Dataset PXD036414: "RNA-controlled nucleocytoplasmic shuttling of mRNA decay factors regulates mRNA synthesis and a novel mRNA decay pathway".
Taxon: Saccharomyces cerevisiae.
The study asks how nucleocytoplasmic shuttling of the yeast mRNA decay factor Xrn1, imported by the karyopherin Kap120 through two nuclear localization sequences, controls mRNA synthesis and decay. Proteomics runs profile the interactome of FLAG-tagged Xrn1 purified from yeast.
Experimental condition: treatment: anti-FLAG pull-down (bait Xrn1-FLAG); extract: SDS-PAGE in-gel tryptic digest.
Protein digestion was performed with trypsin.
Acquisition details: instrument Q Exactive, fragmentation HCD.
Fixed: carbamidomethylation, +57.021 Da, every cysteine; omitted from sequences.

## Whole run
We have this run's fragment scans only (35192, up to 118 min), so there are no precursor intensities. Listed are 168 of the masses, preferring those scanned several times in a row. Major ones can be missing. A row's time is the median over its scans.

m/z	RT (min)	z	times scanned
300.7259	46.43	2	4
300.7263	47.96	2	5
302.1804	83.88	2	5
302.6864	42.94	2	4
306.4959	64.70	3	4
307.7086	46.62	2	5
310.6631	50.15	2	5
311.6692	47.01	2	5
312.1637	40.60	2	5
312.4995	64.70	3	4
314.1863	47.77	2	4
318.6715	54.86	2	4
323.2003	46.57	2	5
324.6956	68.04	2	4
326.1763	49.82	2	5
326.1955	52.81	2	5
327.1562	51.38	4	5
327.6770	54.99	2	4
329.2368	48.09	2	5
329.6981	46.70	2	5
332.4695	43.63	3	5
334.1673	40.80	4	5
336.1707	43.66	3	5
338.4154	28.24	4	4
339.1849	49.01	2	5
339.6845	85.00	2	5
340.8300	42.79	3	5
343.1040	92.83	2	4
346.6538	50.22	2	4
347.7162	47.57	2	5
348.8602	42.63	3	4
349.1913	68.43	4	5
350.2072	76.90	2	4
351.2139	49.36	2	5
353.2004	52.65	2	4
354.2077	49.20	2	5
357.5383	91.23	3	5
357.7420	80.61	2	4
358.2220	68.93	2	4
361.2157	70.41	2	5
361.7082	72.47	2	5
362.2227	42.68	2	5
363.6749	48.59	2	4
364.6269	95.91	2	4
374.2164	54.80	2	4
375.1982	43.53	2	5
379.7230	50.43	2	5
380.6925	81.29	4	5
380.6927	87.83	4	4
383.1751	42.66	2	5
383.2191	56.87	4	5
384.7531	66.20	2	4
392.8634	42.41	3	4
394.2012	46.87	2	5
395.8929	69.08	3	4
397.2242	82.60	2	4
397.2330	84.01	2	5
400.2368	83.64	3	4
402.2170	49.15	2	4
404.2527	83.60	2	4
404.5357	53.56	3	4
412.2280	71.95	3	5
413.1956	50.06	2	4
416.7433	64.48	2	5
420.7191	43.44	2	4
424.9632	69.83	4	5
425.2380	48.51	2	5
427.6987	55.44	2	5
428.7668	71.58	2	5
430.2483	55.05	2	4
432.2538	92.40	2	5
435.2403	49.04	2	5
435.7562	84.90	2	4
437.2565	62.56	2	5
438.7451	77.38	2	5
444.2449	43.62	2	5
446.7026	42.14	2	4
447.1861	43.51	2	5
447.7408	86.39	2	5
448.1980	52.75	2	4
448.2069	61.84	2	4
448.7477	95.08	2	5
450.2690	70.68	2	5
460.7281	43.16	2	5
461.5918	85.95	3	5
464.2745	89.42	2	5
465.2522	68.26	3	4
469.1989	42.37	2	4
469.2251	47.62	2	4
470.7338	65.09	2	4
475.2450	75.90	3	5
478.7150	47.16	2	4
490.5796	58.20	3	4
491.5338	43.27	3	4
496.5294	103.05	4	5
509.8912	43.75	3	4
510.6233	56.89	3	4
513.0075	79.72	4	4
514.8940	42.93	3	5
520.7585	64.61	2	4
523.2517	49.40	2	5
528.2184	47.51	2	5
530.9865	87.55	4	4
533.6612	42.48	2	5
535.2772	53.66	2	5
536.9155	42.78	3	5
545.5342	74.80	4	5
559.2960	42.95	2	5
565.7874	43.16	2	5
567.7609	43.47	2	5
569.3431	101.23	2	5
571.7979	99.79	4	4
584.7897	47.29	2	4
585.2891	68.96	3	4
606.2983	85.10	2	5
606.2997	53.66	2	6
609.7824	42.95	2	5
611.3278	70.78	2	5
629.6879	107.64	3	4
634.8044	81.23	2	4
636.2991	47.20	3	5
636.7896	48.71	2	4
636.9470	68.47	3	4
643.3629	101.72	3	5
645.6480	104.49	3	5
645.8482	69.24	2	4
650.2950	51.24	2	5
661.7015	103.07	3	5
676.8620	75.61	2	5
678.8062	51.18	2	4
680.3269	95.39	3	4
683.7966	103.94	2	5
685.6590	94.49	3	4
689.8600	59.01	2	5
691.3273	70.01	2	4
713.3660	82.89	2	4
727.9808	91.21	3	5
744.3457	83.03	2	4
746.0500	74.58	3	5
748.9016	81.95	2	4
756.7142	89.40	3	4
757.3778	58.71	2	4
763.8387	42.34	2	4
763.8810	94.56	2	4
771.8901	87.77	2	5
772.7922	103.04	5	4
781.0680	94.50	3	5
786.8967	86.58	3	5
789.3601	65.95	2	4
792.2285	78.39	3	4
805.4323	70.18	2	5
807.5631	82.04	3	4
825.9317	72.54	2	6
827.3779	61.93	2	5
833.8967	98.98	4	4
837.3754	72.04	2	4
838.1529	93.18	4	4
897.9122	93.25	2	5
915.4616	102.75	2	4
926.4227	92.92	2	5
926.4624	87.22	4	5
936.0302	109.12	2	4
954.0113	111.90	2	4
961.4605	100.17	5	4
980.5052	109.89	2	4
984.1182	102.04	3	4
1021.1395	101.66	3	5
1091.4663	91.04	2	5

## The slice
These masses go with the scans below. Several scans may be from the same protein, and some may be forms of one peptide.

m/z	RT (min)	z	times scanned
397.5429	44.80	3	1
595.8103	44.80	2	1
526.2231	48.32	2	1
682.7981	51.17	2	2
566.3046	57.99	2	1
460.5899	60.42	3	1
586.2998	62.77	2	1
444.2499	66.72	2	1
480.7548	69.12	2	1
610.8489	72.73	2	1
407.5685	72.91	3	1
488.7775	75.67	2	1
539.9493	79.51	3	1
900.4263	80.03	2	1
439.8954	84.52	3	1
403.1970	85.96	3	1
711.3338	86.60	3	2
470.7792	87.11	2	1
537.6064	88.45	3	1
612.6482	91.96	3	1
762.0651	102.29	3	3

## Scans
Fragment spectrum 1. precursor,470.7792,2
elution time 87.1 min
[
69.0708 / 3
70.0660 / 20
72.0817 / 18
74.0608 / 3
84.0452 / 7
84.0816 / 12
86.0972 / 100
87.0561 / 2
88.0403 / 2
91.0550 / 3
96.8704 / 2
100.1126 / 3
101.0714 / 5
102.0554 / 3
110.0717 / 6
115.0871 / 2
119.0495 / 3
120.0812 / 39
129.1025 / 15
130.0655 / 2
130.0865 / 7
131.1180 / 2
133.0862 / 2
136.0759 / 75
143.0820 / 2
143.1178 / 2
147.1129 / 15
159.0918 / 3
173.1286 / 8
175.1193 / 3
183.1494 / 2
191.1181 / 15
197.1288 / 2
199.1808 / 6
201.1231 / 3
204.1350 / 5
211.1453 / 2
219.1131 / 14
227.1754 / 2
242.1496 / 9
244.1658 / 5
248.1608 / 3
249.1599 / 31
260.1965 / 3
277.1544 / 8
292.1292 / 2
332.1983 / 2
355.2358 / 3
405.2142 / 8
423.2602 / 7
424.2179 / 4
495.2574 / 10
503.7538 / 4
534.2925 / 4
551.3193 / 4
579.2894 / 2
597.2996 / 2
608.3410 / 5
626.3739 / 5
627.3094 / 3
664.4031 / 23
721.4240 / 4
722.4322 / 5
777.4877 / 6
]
Fragment assignments: 147.1129 = y1; 260.1965 = y2; 423.2602 = y3; 551.3193 = y4; 664.4031 = y5; 777.4877 = y6; 277.1544 = b2; 129.1025 = y1-H2O; 130.0865 = y1-NH3; 534.2925 = y4-NH3; 249.1599 = a2; 199.1808 = LI-CO internal; 227.1754 = LI internal; 242.1496 = IQ internal; 292.1292 = QY internal; 355.2358 = LIQ internal; 405.2142 = IQY internal; 84.0452 = Q-NH3 immonium; 84.0816 = K-NH3 immonium; 86.0972 = L/I immonium; 101.0714 = Q immonium; 136.0759 = Y immonium
Proposed peptide: YLIQYIK (confidence 99%)
Protein: tRNA (32-2'-O)-methyltransferase regulator TRM732 (TRM732, Q03496)

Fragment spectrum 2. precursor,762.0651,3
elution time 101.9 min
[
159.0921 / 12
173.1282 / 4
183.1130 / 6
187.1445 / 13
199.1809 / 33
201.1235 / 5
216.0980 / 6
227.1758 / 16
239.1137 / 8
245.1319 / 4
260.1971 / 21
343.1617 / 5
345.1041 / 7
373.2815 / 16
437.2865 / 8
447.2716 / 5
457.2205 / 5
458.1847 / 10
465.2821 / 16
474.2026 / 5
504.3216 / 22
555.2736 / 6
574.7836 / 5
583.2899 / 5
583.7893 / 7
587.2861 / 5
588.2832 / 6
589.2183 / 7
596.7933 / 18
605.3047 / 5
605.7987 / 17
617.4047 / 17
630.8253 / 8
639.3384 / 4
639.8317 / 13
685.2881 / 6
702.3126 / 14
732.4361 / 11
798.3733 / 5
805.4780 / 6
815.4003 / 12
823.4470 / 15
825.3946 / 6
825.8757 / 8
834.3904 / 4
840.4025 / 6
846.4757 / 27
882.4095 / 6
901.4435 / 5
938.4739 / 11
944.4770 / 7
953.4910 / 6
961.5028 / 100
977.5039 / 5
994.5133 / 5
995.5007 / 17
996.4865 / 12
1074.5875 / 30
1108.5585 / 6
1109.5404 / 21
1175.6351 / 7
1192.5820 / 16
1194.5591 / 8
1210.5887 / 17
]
Fragment assignments: nothing assigned
Proposed peptide: unidentified

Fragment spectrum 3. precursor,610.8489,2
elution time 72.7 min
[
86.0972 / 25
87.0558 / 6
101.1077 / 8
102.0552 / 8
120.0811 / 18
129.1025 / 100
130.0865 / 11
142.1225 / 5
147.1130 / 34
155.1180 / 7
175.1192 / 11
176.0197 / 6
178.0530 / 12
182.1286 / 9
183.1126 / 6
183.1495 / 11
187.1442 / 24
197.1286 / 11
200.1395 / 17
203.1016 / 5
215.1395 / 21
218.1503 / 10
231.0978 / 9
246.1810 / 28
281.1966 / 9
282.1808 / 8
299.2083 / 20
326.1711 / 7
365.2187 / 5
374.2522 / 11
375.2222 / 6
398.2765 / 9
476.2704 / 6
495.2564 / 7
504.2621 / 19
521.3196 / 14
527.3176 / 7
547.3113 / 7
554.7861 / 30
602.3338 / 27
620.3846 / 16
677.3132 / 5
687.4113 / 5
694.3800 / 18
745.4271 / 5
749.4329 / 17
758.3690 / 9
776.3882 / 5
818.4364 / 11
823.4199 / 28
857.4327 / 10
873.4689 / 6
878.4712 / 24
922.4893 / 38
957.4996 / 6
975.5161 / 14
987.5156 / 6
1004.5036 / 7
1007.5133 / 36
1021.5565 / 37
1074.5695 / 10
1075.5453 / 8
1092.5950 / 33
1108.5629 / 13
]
Fragment assignments: 147.1130 = y1; 246.1810 = y2; 375.2222 = y3; 476.2704 = y4; 547.3113 = y5; 694.3800 = y6; 823.4199 = y7; 922.4893 = y8; 1021.5565 = y9; 1092.5950 = y10; 200.1395 = b2; 299.2083 = b3; 398.2765 = b4; 527.3176 = b5; 745.4271 = b7; 975.5161 = b9; 129.1025 = y1-H2O; 130.0865 = y1-NH3; 182.1286 = b2-H2O; 183.1126 = b2-NH3; 281.1966 = b3-H2O; 282.1808 = b3-NH3; 957.4996 = b9-H2O; 101.1077 = a1; 602.3338 = precursor-NH3++; 203.1016 = TE-CO internal; 231.0978 = TE internal; 102.0552 = E immonium; 120.0811 = F immonium
Proposed peptide: KAVVEFATEVK (confidence 99%)
Protein: Nucleolar protein 4 (NOP4, P37838)

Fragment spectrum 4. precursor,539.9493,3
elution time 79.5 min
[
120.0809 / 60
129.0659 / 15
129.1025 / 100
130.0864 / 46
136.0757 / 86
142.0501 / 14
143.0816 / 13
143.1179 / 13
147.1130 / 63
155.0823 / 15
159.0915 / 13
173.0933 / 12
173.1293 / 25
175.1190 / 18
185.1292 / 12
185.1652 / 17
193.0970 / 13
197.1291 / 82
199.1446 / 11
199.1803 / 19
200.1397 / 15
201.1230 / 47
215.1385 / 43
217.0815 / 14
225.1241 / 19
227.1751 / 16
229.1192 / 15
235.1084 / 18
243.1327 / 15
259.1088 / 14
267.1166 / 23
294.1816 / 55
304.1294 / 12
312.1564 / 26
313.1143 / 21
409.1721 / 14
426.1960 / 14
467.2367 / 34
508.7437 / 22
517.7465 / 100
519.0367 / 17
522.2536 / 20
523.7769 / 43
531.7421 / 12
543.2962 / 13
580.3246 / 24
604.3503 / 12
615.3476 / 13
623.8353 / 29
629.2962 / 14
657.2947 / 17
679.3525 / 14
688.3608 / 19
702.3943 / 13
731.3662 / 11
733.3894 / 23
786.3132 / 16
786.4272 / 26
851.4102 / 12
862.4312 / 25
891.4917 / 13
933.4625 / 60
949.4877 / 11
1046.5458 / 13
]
Fragment assignments: 147.1130 = y1; 604.3503 = y5; 733.3894 = y6; 862.4312 = y7; 933.4625 = y8; 467.2367 = y8++; 1046.5458 = y9; 523.7769 = y9++; 580.3246 = y10++; 623.8353 = y11++; 688.3608 = y12++; 243.1327 = b2; 129.1025 = y1-H2O; 130.0864 = y1-NH3; 679.3525 = y12-H2O++; 225.1241 = b2-H2O; 215.1385 = a2
Proposed peptide: EIESLIAEETNNKK (confidence 99%)
Protein: Structural maintenance of chromosomes protein 3 (SMC3, P47037)

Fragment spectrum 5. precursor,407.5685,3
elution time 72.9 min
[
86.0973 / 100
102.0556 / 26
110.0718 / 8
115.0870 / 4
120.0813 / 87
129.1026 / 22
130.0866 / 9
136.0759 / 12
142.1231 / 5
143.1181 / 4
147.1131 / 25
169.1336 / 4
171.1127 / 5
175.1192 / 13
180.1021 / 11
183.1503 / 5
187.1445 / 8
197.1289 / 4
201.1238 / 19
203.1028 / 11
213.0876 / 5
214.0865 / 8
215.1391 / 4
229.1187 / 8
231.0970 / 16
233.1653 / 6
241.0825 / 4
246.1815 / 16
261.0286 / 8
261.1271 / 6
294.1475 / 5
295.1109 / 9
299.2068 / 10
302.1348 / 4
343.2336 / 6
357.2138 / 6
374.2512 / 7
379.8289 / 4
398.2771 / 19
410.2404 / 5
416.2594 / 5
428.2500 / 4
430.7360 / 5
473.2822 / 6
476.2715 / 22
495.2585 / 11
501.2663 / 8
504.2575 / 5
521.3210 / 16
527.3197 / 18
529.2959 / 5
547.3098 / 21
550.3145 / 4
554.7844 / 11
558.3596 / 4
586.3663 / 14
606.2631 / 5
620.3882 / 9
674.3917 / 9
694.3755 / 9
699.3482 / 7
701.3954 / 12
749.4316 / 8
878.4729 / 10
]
Same neutral mass as scan 3, at another charge and at about the same time. Recurring here: scan 3's b3, b4, b5, y1, y2, y4, y5 and y6.
Fragment assignments: 147.1131 = y1; 246.1815 = y2; 476.2715 = y4; 547.3098 = y5; 694.3755 = y6; 299.2068 = b3; 398.2771 = b4; 527.3197 = b5; 674.3917 = b6; 129.1026 = y1-H2O; 130.0866 = y1-NH3; 357.2138 = y3-H2O; 529.2959 = y5-H2O; 302.1348 = ATE internal; 102.0556 = E immonium; 120.0813 = F immonium
Proposed peptide: KAVVEFATEVK (confidence 99%)
Protein: Nucleolar protein 4 (NOP4, P37838)

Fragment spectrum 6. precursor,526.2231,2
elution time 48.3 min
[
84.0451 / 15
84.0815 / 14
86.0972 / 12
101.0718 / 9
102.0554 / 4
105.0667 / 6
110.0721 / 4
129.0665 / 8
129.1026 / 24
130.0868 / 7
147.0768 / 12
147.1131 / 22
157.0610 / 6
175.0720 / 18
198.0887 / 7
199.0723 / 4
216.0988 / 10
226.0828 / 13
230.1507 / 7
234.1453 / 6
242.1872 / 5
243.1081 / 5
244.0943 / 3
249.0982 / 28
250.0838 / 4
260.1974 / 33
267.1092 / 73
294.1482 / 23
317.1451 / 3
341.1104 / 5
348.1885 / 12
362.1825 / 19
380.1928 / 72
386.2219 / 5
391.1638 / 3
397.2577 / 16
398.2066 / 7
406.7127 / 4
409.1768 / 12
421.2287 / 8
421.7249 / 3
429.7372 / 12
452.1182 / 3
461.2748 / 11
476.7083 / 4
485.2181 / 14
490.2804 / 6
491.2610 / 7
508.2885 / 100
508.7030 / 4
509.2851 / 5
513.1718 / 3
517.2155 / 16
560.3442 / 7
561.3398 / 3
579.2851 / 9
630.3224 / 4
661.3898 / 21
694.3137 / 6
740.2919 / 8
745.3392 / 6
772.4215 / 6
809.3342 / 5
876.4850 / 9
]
Fragment assignments: 147.1131 = y1; 294.1482 = y2; 409.1768 = y3; 579.2851 = y5; 694.3137 = y6; 809.3342 = y7; 243.1081 = b2; 129.1026 = y1-H2O; 130.0868 = y1-NH3; 230.1507 = y2-CH4SO; 391.1638 = y3-H2O; 745.3392 = y7-CH4SO; 226.0828 = b2-NH3; 341.1104 = b3-NH3; 740.2919 = b7-H2O; 101.0718 = a1; 517.2155 = precursor-H2O++; 84.0451 = Q-NH3 immonium; 84.0815 = K-NH3 immonium; 86.0972 = L/I immonium
Proposed peptide: QNDDGLDM[Oxidation]K (confidence 99%)
Protein: Nucleolar protein 4 (NOP4, P37838)
Probable co-eluting peptide: SSSQTVINSK, 2+, precursor 525.77. Ions: 175.0720 = b2; 234.1453 = y2; 348.1885 = y3; 461.2748 = y4; 560.3442 = y5; 661.3898 = y6; 876.4850 = y8

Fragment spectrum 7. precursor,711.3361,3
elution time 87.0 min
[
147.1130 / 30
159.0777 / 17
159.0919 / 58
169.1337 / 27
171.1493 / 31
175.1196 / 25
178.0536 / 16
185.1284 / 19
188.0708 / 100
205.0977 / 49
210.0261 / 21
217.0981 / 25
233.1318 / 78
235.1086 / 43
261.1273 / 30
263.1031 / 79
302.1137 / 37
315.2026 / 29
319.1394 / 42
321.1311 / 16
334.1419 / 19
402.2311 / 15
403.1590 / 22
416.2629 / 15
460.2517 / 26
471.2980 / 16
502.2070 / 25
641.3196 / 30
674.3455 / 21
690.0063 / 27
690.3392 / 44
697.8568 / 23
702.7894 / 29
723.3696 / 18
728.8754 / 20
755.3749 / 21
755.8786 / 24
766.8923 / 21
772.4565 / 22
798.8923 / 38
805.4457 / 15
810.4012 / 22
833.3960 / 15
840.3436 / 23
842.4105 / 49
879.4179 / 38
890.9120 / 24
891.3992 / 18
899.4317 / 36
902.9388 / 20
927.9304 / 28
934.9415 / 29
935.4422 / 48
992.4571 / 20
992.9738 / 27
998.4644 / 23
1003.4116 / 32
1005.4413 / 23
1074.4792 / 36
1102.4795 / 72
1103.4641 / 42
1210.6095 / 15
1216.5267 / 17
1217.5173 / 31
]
Fragment assignments: 175.1196 = y1; 416.2629 = y4; 674.3455 = y6; 641.3196 = y11++; 697.8568 = y12++; 755.3749 = y13++; 798.8923 = y14++; 842.4105 = y15++; 899.4317 = y16++; 934.9415 = y17++; 992.4571 = y18++; 263.1031 = b2; 334.1419 = b3; 766.8923 = y14-CH4SO++; 833.3960 = y15-H2O++; 890.9120 = y16-NH3++; 235.1086 = a2; 755.8786 = y13++ 13C; 935.4422 = y17++ 13C
Proposed peptide: FDANSSDINM[Oxidation]AFKEEGALR as its M+1 isotope (confidence 90%)
Protein: Importin beta SMX1 (SXM1, Q04175)

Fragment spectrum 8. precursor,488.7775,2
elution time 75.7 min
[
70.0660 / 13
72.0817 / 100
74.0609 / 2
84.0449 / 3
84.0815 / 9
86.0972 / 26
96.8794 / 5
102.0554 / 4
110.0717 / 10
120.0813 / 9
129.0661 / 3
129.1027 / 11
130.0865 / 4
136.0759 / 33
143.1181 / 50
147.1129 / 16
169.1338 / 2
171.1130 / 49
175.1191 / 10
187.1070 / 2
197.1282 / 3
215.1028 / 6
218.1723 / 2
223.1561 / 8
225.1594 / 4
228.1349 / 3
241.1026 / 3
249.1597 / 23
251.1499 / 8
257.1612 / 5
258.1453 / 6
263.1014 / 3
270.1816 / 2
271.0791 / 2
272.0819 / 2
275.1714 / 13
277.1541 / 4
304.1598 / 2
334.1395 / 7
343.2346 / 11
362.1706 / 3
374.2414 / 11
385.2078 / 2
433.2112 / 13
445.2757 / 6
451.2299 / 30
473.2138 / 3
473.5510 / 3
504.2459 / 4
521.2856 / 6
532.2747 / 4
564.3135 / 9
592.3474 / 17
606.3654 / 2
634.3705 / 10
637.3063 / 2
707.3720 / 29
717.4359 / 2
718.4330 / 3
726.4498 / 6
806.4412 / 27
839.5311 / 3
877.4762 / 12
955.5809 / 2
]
Fragment assignments: 147.1129 = y1; 275.1714 = y2; 374.2414 = y3; 445.2757 = y4; 592.3474 = y5; 707.3720 = y6; 806.4412 = y7; 877.4762 = y8; 171.1130 = b2; 270.1816 = b3; 385.2078 = b4; 532.2747 = b5; 129.1027 = y1-H2O; 130.0865 = y1-NH3; 257.1612 = y2-H2O; 258.1453 = y2-NH3; 143.1181 = a2; 187.1070 = VD-CO internal; 215.1028 = VD internal; 228.1349 = VQ internal; 263.1014 = DF internal; 334.1395 = DFA internal; 362.1706 = VDF internal; 433.2112 = AVDF internal; 72.0817 = V immonium; 84.0449 = Q-NH3 immonium; 84.0815 = K-NH3 immonium; 120.0813 = F immonium
Proposed peptide: VAVDFAVQK (confidence 99%)
Protein: Nucleolar protein 4 (NOP4, P37838)

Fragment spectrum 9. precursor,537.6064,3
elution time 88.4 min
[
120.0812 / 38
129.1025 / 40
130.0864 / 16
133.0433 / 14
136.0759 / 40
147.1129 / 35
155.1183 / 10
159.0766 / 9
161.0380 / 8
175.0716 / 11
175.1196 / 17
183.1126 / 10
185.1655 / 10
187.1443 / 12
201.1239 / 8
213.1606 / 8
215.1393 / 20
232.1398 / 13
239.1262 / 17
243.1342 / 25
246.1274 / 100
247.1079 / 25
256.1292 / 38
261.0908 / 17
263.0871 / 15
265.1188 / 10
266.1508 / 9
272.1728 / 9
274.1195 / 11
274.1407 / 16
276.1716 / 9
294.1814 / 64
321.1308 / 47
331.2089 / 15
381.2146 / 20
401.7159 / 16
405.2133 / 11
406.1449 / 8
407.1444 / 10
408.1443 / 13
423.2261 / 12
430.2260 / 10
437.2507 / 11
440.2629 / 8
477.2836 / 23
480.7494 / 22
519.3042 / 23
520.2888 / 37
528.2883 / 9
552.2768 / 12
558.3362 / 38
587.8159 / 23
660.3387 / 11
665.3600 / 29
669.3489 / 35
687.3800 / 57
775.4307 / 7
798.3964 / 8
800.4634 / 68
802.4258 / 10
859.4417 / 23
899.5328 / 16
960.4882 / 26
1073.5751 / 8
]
Fragment assignments: 175.1196 = y1; 437.2507 = y3; 552.2768 = y4; 665.3600 = y5; 802.4258 = y6; 401.7159 = y6++; 859.4417 = y7; 430.2260 = y7++; 960.4882 = y8; 480.7494 = y8++; 1073.5751 = y9; 587.8159 = y10++; 669.3489 = y11++; 274.1195 = b2; 528.2883 = y9-H2O++; 660.3387 = y11-H2O++; 133.0433 = a1; 246.1274 = a2; 136.0759 = Y immonium
Proposed peptide: CLYTLTGHLDYVR (confidence 99%)
Protein: Coatomer subunit alpha (COP1, P53622)

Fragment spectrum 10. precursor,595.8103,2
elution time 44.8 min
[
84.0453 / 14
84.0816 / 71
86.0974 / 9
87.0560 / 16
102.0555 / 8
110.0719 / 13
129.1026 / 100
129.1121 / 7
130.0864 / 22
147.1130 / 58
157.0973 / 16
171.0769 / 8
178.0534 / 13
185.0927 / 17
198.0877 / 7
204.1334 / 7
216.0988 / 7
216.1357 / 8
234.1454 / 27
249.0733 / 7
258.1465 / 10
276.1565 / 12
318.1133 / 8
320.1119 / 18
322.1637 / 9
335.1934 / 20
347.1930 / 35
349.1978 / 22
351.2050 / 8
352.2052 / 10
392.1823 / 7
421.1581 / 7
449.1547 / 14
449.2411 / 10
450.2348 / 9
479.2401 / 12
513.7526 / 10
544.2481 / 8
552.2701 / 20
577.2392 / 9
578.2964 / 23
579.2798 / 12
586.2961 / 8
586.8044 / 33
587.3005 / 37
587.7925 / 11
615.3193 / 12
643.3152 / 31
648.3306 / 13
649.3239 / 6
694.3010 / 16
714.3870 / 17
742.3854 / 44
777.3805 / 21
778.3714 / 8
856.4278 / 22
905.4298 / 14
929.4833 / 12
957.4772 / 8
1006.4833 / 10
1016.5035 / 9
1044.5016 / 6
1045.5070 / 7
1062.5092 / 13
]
Fragment assignments: 147.1130 = y1; 234.1454 = y2; 335.1934 = y3; 449.2411 = y4; 544.2481 = b5; 643.3152 = b6; 322.1637 = b6++; 742.3854 = b7; 856.4278 = b8; 957.4772 = b9; 479.2401 = b9++; 1044.5016 = b10; 129.1026 = y1-H2O; 130.0864 = y1-NH3; 216.1357 = y2-H2O; 1016.5035 = y10-H2O; 513.7526 = b10-H2O++; 129.1121 = a1; 615.3193 = a6; 714.3870 = a7; 929.4833 = a9; 586.8044 = precursor-H2O++; 587.3005 = precursor-NH3++; 84.0453 = E-H2O immonium; 84.0816 = K-NH3 immonium; 87.0560 = N immonium; 102.0555 = E immonium; 1045.5070 = b10 13C
Proposed peptide: RNESGVVNTSK (confidence 99%)
Protein: Protein transport protein SEC24 (SEC24, P40482)

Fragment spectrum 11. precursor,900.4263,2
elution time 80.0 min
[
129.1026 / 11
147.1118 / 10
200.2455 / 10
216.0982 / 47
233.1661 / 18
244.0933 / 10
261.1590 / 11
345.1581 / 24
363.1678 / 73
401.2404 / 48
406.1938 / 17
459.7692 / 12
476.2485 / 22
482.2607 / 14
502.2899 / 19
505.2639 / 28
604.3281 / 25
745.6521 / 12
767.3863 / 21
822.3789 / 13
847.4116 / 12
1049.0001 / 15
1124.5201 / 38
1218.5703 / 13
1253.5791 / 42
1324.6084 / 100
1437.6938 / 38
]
Fragment assignments: 147.1118 = y1; 406.1938 = y4; 505.2639 = y5; 604.3281 = y6; 767.3863 = y7; 1124.5201 = y10; 1253.5791 = y11; 1324.6084 = y12; 1437.6938 = y13; 216.0982 = b2; 363.1678 = b3; 476.2485 = b4; 129.1026 = y1-H2O; 345.1581 = b3-H2O; 233.1661 = FI-CO internal; 244.0933 = EN internal; 261.1590 = FI internal
Proposed peptide: NTFIAENNEYVVDGSK (confidence 99%)
Protein: tRNA (32-2'-O)-methyltransferase regulator TRM732 (TRM732, Q03496)

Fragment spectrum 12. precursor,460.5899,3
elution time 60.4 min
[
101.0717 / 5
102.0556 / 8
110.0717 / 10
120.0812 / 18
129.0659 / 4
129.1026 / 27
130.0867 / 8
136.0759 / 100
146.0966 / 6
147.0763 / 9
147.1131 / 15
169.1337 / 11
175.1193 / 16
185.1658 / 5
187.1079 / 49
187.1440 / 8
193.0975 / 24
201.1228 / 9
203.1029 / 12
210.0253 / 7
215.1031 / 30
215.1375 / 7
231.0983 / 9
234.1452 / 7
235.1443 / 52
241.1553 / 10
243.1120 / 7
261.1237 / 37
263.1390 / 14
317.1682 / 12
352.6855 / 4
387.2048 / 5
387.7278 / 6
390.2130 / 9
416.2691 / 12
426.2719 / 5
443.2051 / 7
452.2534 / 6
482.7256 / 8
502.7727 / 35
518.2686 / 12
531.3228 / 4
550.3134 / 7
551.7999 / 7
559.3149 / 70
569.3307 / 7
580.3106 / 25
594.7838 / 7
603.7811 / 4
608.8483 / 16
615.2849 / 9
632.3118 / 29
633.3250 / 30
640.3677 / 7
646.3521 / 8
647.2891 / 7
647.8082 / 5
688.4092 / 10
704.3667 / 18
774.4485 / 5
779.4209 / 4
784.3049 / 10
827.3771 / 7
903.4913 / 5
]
Fragment assignments: 175.1193 = y1; 531.3228 = y4; 646.3521 = y5; 774.4485 = y6; 387.7278 = y6++; 903.4913 = y7; 452.2534 = y7++; 502.7727 = y8++; 559.3149 = y9++; 608.8483 = y10++; 263.1390 = b2; 550.3134 = y9-H2O++; 235.1443 = a2; 102.0556 = E immonium; 136.0759 = Y immonium
Proposed peptide: YVITEKDKIDR (confidence 99%)
Protein: Coatomer subunit alpha (COP1, P53622)

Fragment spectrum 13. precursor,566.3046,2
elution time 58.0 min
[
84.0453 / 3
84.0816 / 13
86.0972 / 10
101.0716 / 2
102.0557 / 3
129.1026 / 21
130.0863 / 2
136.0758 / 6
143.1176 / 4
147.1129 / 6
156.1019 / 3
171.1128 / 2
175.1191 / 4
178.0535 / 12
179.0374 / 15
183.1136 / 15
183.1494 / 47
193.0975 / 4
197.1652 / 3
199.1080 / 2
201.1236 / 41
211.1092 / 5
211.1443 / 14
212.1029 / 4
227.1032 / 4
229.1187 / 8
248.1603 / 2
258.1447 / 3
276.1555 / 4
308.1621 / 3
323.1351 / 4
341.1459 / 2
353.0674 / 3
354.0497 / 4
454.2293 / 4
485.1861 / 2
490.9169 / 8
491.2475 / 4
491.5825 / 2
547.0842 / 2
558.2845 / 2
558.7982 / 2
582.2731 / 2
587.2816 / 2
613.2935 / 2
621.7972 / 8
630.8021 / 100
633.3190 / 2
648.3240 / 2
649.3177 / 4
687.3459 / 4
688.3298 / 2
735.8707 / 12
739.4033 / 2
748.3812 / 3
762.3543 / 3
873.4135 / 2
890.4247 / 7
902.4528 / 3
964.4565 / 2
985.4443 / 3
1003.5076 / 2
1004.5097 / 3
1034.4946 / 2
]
Fragment assignments: 175.1191 = y1; 633.3190 = y5; 762.3543 = y6; 890.4247 = y7; 1003.5076 = y8; 308.1621 = y5-H2O++; 84.0453 = E-H2O immonium; 84.0816 = K-NH3 immonium; 86.0972 = L/I immonium; 101.0716 = Q immonium; 102.0557 = E immonium
Proposed peptide: KIQEELTDR (confidence 90%)
Protein: Origin recognition complex subunit 2 (ORC2, P32833)

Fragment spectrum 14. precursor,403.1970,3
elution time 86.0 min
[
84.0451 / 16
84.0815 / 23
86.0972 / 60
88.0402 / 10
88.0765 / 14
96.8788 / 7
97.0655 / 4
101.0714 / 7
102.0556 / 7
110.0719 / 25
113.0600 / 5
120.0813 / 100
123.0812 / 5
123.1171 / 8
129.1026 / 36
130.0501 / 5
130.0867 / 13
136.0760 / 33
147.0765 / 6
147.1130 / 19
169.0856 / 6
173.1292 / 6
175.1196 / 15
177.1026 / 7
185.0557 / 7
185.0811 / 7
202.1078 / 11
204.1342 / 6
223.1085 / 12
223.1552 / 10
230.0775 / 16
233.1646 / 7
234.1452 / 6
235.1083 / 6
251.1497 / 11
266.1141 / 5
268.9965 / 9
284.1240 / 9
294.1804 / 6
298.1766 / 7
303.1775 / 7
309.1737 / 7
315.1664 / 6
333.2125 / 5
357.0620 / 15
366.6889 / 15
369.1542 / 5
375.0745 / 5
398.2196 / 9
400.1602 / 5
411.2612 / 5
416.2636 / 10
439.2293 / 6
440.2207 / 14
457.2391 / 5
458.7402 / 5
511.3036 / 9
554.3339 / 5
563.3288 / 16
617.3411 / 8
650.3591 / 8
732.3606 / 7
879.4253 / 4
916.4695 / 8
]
Fragment assignments: 147.1130 = y1; 234.1452 = y2; 333.2125 = y3; 617.3411 = y5; 309.1737 = y5++; 732.3606 = y6; 366.6889 = y6++; 879.4253 = y7; 440.2207 = y7++; 230.0775 = b2; 129.1026 = y1-H2O; 130.0867 = y1-NH3; 88.0402 = a1; 400.1602 = DFH internal; 84.0815 = K-NH3 immonium; 110.0719 = H immonium; 120.0813 = F immonium
Proposed peptide: DNVFDFHVSK (confidence 99%)
Protein: Retrograde regulation protein 2 (RTG2, P32608)

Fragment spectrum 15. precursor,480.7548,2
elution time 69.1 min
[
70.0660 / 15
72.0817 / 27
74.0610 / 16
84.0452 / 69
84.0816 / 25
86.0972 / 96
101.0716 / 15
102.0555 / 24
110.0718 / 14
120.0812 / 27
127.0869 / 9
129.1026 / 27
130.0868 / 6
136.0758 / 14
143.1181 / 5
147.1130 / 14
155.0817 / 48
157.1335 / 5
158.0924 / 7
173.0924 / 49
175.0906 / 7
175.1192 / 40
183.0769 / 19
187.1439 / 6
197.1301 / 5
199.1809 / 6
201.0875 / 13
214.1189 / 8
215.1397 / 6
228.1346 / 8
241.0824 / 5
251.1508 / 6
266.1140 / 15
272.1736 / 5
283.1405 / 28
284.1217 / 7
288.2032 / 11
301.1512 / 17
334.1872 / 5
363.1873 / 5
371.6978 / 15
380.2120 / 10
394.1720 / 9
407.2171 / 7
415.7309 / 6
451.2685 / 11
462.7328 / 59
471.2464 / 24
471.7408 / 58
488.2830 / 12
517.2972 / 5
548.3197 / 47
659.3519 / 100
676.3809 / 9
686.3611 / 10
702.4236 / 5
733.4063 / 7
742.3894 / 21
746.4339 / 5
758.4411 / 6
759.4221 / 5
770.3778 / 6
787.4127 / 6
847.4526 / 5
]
Fragment assignments: nothing assigned
Proposed peptide: unassigned

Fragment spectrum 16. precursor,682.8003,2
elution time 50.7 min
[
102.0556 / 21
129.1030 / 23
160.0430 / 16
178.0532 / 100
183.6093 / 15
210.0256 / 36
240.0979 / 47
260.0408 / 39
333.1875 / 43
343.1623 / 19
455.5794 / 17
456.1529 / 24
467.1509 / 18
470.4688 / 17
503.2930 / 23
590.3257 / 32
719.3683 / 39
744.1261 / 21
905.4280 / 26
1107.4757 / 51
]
Fragment assignments: 333.1875 = y3; 503.2930 = y5; 590.3257 = y6; 719.3683 = y7; 905.4280 = y9; 240.0979 = b2-H2O; 102.0556 = a1
Proposed peptide: EQSDGEESAVASR (confidence 99%)
Protein: ATP-dependent DNA helicase PIF1 (PIF1, P07271)

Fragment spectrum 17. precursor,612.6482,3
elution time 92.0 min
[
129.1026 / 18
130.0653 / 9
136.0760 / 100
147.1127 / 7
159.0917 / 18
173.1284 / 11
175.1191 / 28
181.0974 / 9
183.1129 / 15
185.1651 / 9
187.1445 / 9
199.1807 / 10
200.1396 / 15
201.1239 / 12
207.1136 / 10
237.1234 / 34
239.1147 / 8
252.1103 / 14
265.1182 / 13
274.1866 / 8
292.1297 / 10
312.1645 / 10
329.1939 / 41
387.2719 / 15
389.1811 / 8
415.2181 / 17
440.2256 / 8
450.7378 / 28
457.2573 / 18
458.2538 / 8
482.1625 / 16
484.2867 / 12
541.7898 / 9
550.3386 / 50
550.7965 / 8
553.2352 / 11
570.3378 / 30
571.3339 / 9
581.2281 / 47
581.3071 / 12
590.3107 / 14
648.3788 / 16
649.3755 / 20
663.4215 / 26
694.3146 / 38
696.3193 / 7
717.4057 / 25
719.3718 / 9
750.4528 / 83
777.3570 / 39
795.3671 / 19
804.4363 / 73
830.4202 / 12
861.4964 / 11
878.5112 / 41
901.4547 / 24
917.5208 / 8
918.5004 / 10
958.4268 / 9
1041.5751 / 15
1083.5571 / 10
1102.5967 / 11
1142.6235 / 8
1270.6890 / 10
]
Fragment assignments: 175.1191 = y1; 274.1866 = y2; 387.2719 = y3; 550.3386 = y4; 663.4215 = y5; 750.4528 = y6; 878.5112 = y7; 1041.5751 = y8; 1142.6235 = y9; 252.1103 = b2; 482.1625 = b4; 581.2281 = b5; 694.3146 = b6; 795.3671 = b7; 958.4268 = b8; 861.4964 = y7-NH3; 777.3570 = b7-H2O; 389.1811 = b7-H2O++; 553.2352 = a5; 173.1284 = SL-CO internal; 183.1129 = SL-H2O internal; 201.1239 = SL internal; 237.1234 = TY-CO internal; 265.1182 = TY internal; 292.1297 = YQ internal; 136.0760 = Y immonium
Proposed peptide: NHDDVITYQSLYIVR (confidence 99%)
Protein: Protein transport protein SEC24 (SEC24, P40482)

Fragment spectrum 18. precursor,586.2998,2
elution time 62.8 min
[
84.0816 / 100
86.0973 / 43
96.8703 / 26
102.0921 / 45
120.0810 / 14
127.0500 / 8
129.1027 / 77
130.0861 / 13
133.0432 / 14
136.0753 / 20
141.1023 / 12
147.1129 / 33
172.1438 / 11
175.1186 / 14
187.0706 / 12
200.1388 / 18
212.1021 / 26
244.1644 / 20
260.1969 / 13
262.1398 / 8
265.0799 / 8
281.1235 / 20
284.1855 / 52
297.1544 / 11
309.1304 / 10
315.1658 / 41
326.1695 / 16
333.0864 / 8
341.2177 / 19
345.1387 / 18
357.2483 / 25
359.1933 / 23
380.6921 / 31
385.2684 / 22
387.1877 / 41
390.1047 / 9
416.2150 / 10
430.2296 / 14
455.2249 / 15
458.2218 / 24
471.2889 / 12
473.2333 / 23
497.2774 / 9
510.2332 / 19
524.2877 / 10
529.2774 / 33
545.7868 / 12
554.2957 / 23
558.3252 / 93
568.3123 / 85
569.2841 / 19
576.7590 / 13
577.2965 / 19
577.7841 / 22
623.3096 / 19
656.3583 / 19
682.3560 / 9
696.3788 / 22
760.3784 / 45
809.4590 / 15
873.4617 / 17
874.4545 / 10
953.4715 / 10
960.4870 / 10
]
Fragment assignments: 175.1186 = y1; 510.2332 = y4; 623.3096 = y5; 760.3784 = y6; 380.6921 = y6++; 873.4617 = y7; 960.4870 = y8; 529.2774 = y9++; 212.1021 = b2; 696.3788 = y6-CH4SO; 809.4590 = y7-CH4SO; 497.2774 = y9-CH4SO++; 281.1235 = b3-H2O; 554.2957 = precursor-CH4SO++; 577.2965 = precursor-H2O++; 577.7841 = precursor-NH3++; 86.0973 = L/I immonium
Proposed peptide: NPSLHLSM[Oxidation]TR (confidence 99%)
Protein: Nucleolar protein 4 (NOP4, P37838)

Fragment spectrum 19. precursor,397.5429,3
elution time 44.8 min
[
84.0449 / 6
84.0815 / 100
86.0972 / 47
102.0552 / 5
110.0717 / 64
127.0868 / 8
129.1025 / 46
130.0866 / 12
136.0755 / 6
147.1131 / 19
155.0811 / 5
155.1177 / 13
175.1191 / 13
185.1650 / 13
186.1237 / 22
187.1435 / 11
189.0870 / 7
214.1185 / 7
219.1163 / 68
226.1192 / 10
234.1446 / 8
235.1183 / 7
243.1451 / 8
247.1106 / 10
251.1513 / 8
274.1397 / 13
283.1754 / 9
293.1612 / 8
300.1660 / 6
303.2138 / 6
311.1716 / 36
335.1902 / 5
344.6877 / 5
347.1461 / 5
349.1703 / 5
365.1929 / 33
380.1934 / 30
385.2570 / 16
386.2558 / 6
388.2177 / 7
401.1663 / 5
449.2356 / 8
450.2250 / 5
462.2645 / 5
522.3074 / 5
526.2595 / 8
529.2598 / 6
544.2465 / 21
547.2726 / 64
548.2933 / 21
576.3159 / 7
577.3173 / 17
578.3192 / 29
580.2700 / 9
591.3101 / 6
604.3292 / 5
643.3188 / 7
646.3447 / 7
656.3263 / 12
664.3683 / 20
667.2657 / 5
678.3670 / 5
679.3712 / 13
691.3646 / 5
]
Same neutral mass as scan 10, at another charge and at about the same time. Recurring here: scan 10's b5, b6, y1, y2, y3 and y4.
Fragment assignments: 147.1131 = y1; 234.1446 = y2; 335.1902 = y3; 449.2356 = y4; 548.2933 = y5; 544.2465 = b5; 643.3188 = b6; 129.1025 = y1-H2O; 130.0866 = y1-NH3; 84.0449 = E-H2O immonium; 84.0815 = K-NH3 immonium; 102.0552 = E immonium
Proposed peptide: RNESGVVNTSK (confidence 90%)
Protein: Protein transport protein SEC24 (SEC24, P40482)

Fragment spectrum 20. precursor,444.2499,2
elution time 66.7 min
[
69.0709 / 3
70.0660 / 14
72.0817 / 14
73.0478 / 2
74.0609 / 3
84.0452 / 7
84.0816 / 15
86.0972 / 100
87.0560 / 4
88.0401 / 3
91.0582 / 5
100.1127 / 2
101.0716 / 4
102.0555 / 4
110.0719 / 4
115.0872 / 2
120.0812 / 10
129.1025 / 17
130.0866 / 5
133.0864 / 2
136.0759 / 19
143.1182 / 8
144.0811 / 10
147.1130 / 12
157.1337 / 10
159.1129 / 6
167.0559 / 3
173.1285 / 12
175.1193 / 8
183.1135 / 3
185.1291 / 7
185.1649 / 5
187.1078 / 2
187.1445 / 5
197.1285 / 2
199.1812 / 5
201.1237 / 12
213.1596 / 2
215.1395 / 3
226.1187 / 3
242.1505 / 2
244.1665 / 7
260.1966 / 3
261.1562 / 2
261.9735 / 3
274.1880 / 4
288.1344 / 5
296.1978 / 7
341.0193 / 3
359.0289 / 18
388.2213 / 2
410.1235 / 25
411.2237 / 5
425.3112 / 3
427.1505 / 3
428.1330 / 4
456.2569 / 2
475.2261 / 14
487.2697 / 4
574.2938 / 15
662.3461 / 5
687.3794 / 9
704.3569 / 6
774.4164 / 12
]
Fragment assignments: 175.1193 = y1; 475.2261 = y4; 574.2938 = y5; 687.3794 = y6; 774.4164 = y7; 201.1237 = b2; 183.1135 = b2-H2O; 296.1978 = b3-H2O; 173.1285 = a2; 72.0817 = V immonium; 84.0452 = E-H2O immonium; 86.0972 = L/I immonium; 87.0560 = N immonium; 102.0555 = E immonium
Proposed peptide: ISLVGNER (confidence 99%)
Protein: Origin recognition complex subunit 2 (ORC2, P32833)

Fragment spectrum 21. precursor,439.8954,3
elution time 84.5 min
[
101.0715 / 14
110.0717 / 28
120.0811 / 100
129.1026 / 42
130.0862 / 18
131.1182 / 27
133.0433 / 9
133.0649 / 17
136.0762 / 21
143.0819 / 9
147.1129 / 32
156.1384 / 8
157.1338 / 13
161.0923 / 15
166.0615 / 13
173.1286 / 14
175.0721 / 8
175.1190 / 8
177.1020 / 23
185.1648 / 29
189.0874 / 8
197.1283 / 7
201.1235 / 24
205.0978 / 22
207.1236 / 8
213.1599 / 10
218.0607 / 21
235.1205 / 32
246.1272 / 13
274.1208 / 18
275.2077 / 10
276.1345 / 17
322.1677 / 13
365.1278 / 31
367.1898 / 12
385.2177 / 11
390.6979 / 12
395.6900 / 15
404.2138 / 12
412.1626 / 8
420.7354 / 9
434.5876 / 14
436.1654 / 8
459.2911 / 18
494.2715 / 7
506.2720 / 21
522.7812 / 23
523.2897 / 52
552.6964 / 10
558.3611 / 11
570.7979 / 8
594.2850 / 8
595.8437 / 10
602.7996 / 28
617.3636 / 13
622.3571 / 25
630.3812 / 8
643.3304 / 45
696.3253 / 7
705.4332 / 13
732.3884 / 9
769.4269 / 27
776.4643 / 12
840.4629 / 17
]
Fragment assignments: 147.1129 = y1; 275.2077 = y2; 523.2897 = y4; 622.3571 = y5; 769.4269 = y6; 385.2177 = y6++; 840.4629 = y7; 420.7354 = y7++; 494.2715 = y8++; 522.7812 = y9++; 602.7996 = y10++; 274.1208 = b2; 696.3253 = b6; 129.1026 = y1-H2O; 130.0862 = y1-NH3; 459.2911 = y4-CH4SO; 506.2720 = y4-NH3; 558.3611 = y5-CH4SO; 705.4332 = y6-CH4SO; 776.4643 = y7-CH4SO; 570.7979 = y10-CH4SO++; 594.2850 = y10-NH3++; 246.1272 = a2; 276.1345 = GFA internal; 365.1278 = CGF internal; 436.1654 = CGFA internal; 120.0811 = F immonium; 133.0433 = C(cam) immonium
Proposed peptide: LCGFAFVTM[Oxidation]KK (confidence 99%)
Protein: Nucleolar protein 4 (NOP4, P37838)

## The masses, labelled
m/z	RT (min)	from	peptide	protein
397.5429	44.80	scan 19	RNESGVVNTSK	SEC24
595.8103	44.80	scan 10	RNESGVVNTSK	SEC24
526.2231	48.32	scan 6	QNDDGLDM[Oxidation]K	NOP4
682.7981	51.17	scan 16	EQSDGEESAVASR	PIF1
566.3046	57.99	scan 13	KIQEELTDR	ORC2
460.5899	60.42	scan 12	YVITEKDKIDR	COP1
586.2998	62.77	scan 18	NPSLHLSM[Oxidation]TR	NOP4
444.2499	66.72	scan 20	ISLVGNER	ORC2
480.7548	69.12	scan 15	not assigned	-
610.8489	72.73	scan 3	KAVVEFATEVK	NOP4
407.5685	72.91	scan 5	KAVVEFATEVK	NOP4
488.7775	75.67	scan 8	VAVDFAVQK	NOP4
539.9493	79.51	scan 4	EIESLIAEETNNKK	SMC3
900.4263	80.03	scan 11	NTFIAENNEYVVDGSK	TRM732
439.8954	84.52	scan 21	LCGFAFVTM[Oxidation]KK	NOP4
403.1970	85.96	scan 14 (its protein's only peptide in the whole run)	DNVFDFHVSK	RTG2 (rests on one peptide)
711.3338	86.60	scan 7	FDANSSDINM[Oxidation]AFKEEGALR as its M+1 isotope	SXM1
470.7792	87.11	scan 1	YLIQYIK	TRM732
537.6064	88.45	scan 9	CLYTLTGHLDYVR	COP1
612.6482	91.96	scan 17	NHDDVITYQSLYIVR	SEC24
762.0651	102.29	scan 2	not assigned	-

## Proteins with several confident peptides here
- Scans 1 and 11: 2 peptides of tRNA (32-2'-O)-methyltransferase regulator TRM732 (TRM732, Q03496). These scans cover residues 47-53 and 1048-1063 of its 1420 residues.
- Scans 3, 5, 6, 8, 18 and 21: 5 peptides of Nucleolar protein 4 (NOP4, P37838). These scans cover residues 18-26, 187-197, 218-226, 454-463 and 484-494 of its 685 residues.
- Scans 9 and 12: 2 peptides of Coatomer subunit alpha (COP1, P53622). These scans cover residues 87-99 and 1173-1183 of its 1201 residues.
- Scans 10, 17 and 19: 2 peptides of Protein transport protein SEC24 (SEC24, P40482). These scans cover residues 460-470 and 861-875 of its 926 residues.
- Scans 13 and 20: 2 peptides of Origin recognition complex subunit 2 (ORC2, P32833). These scans cover residues 50-57 and 83-91 of its 620 residues.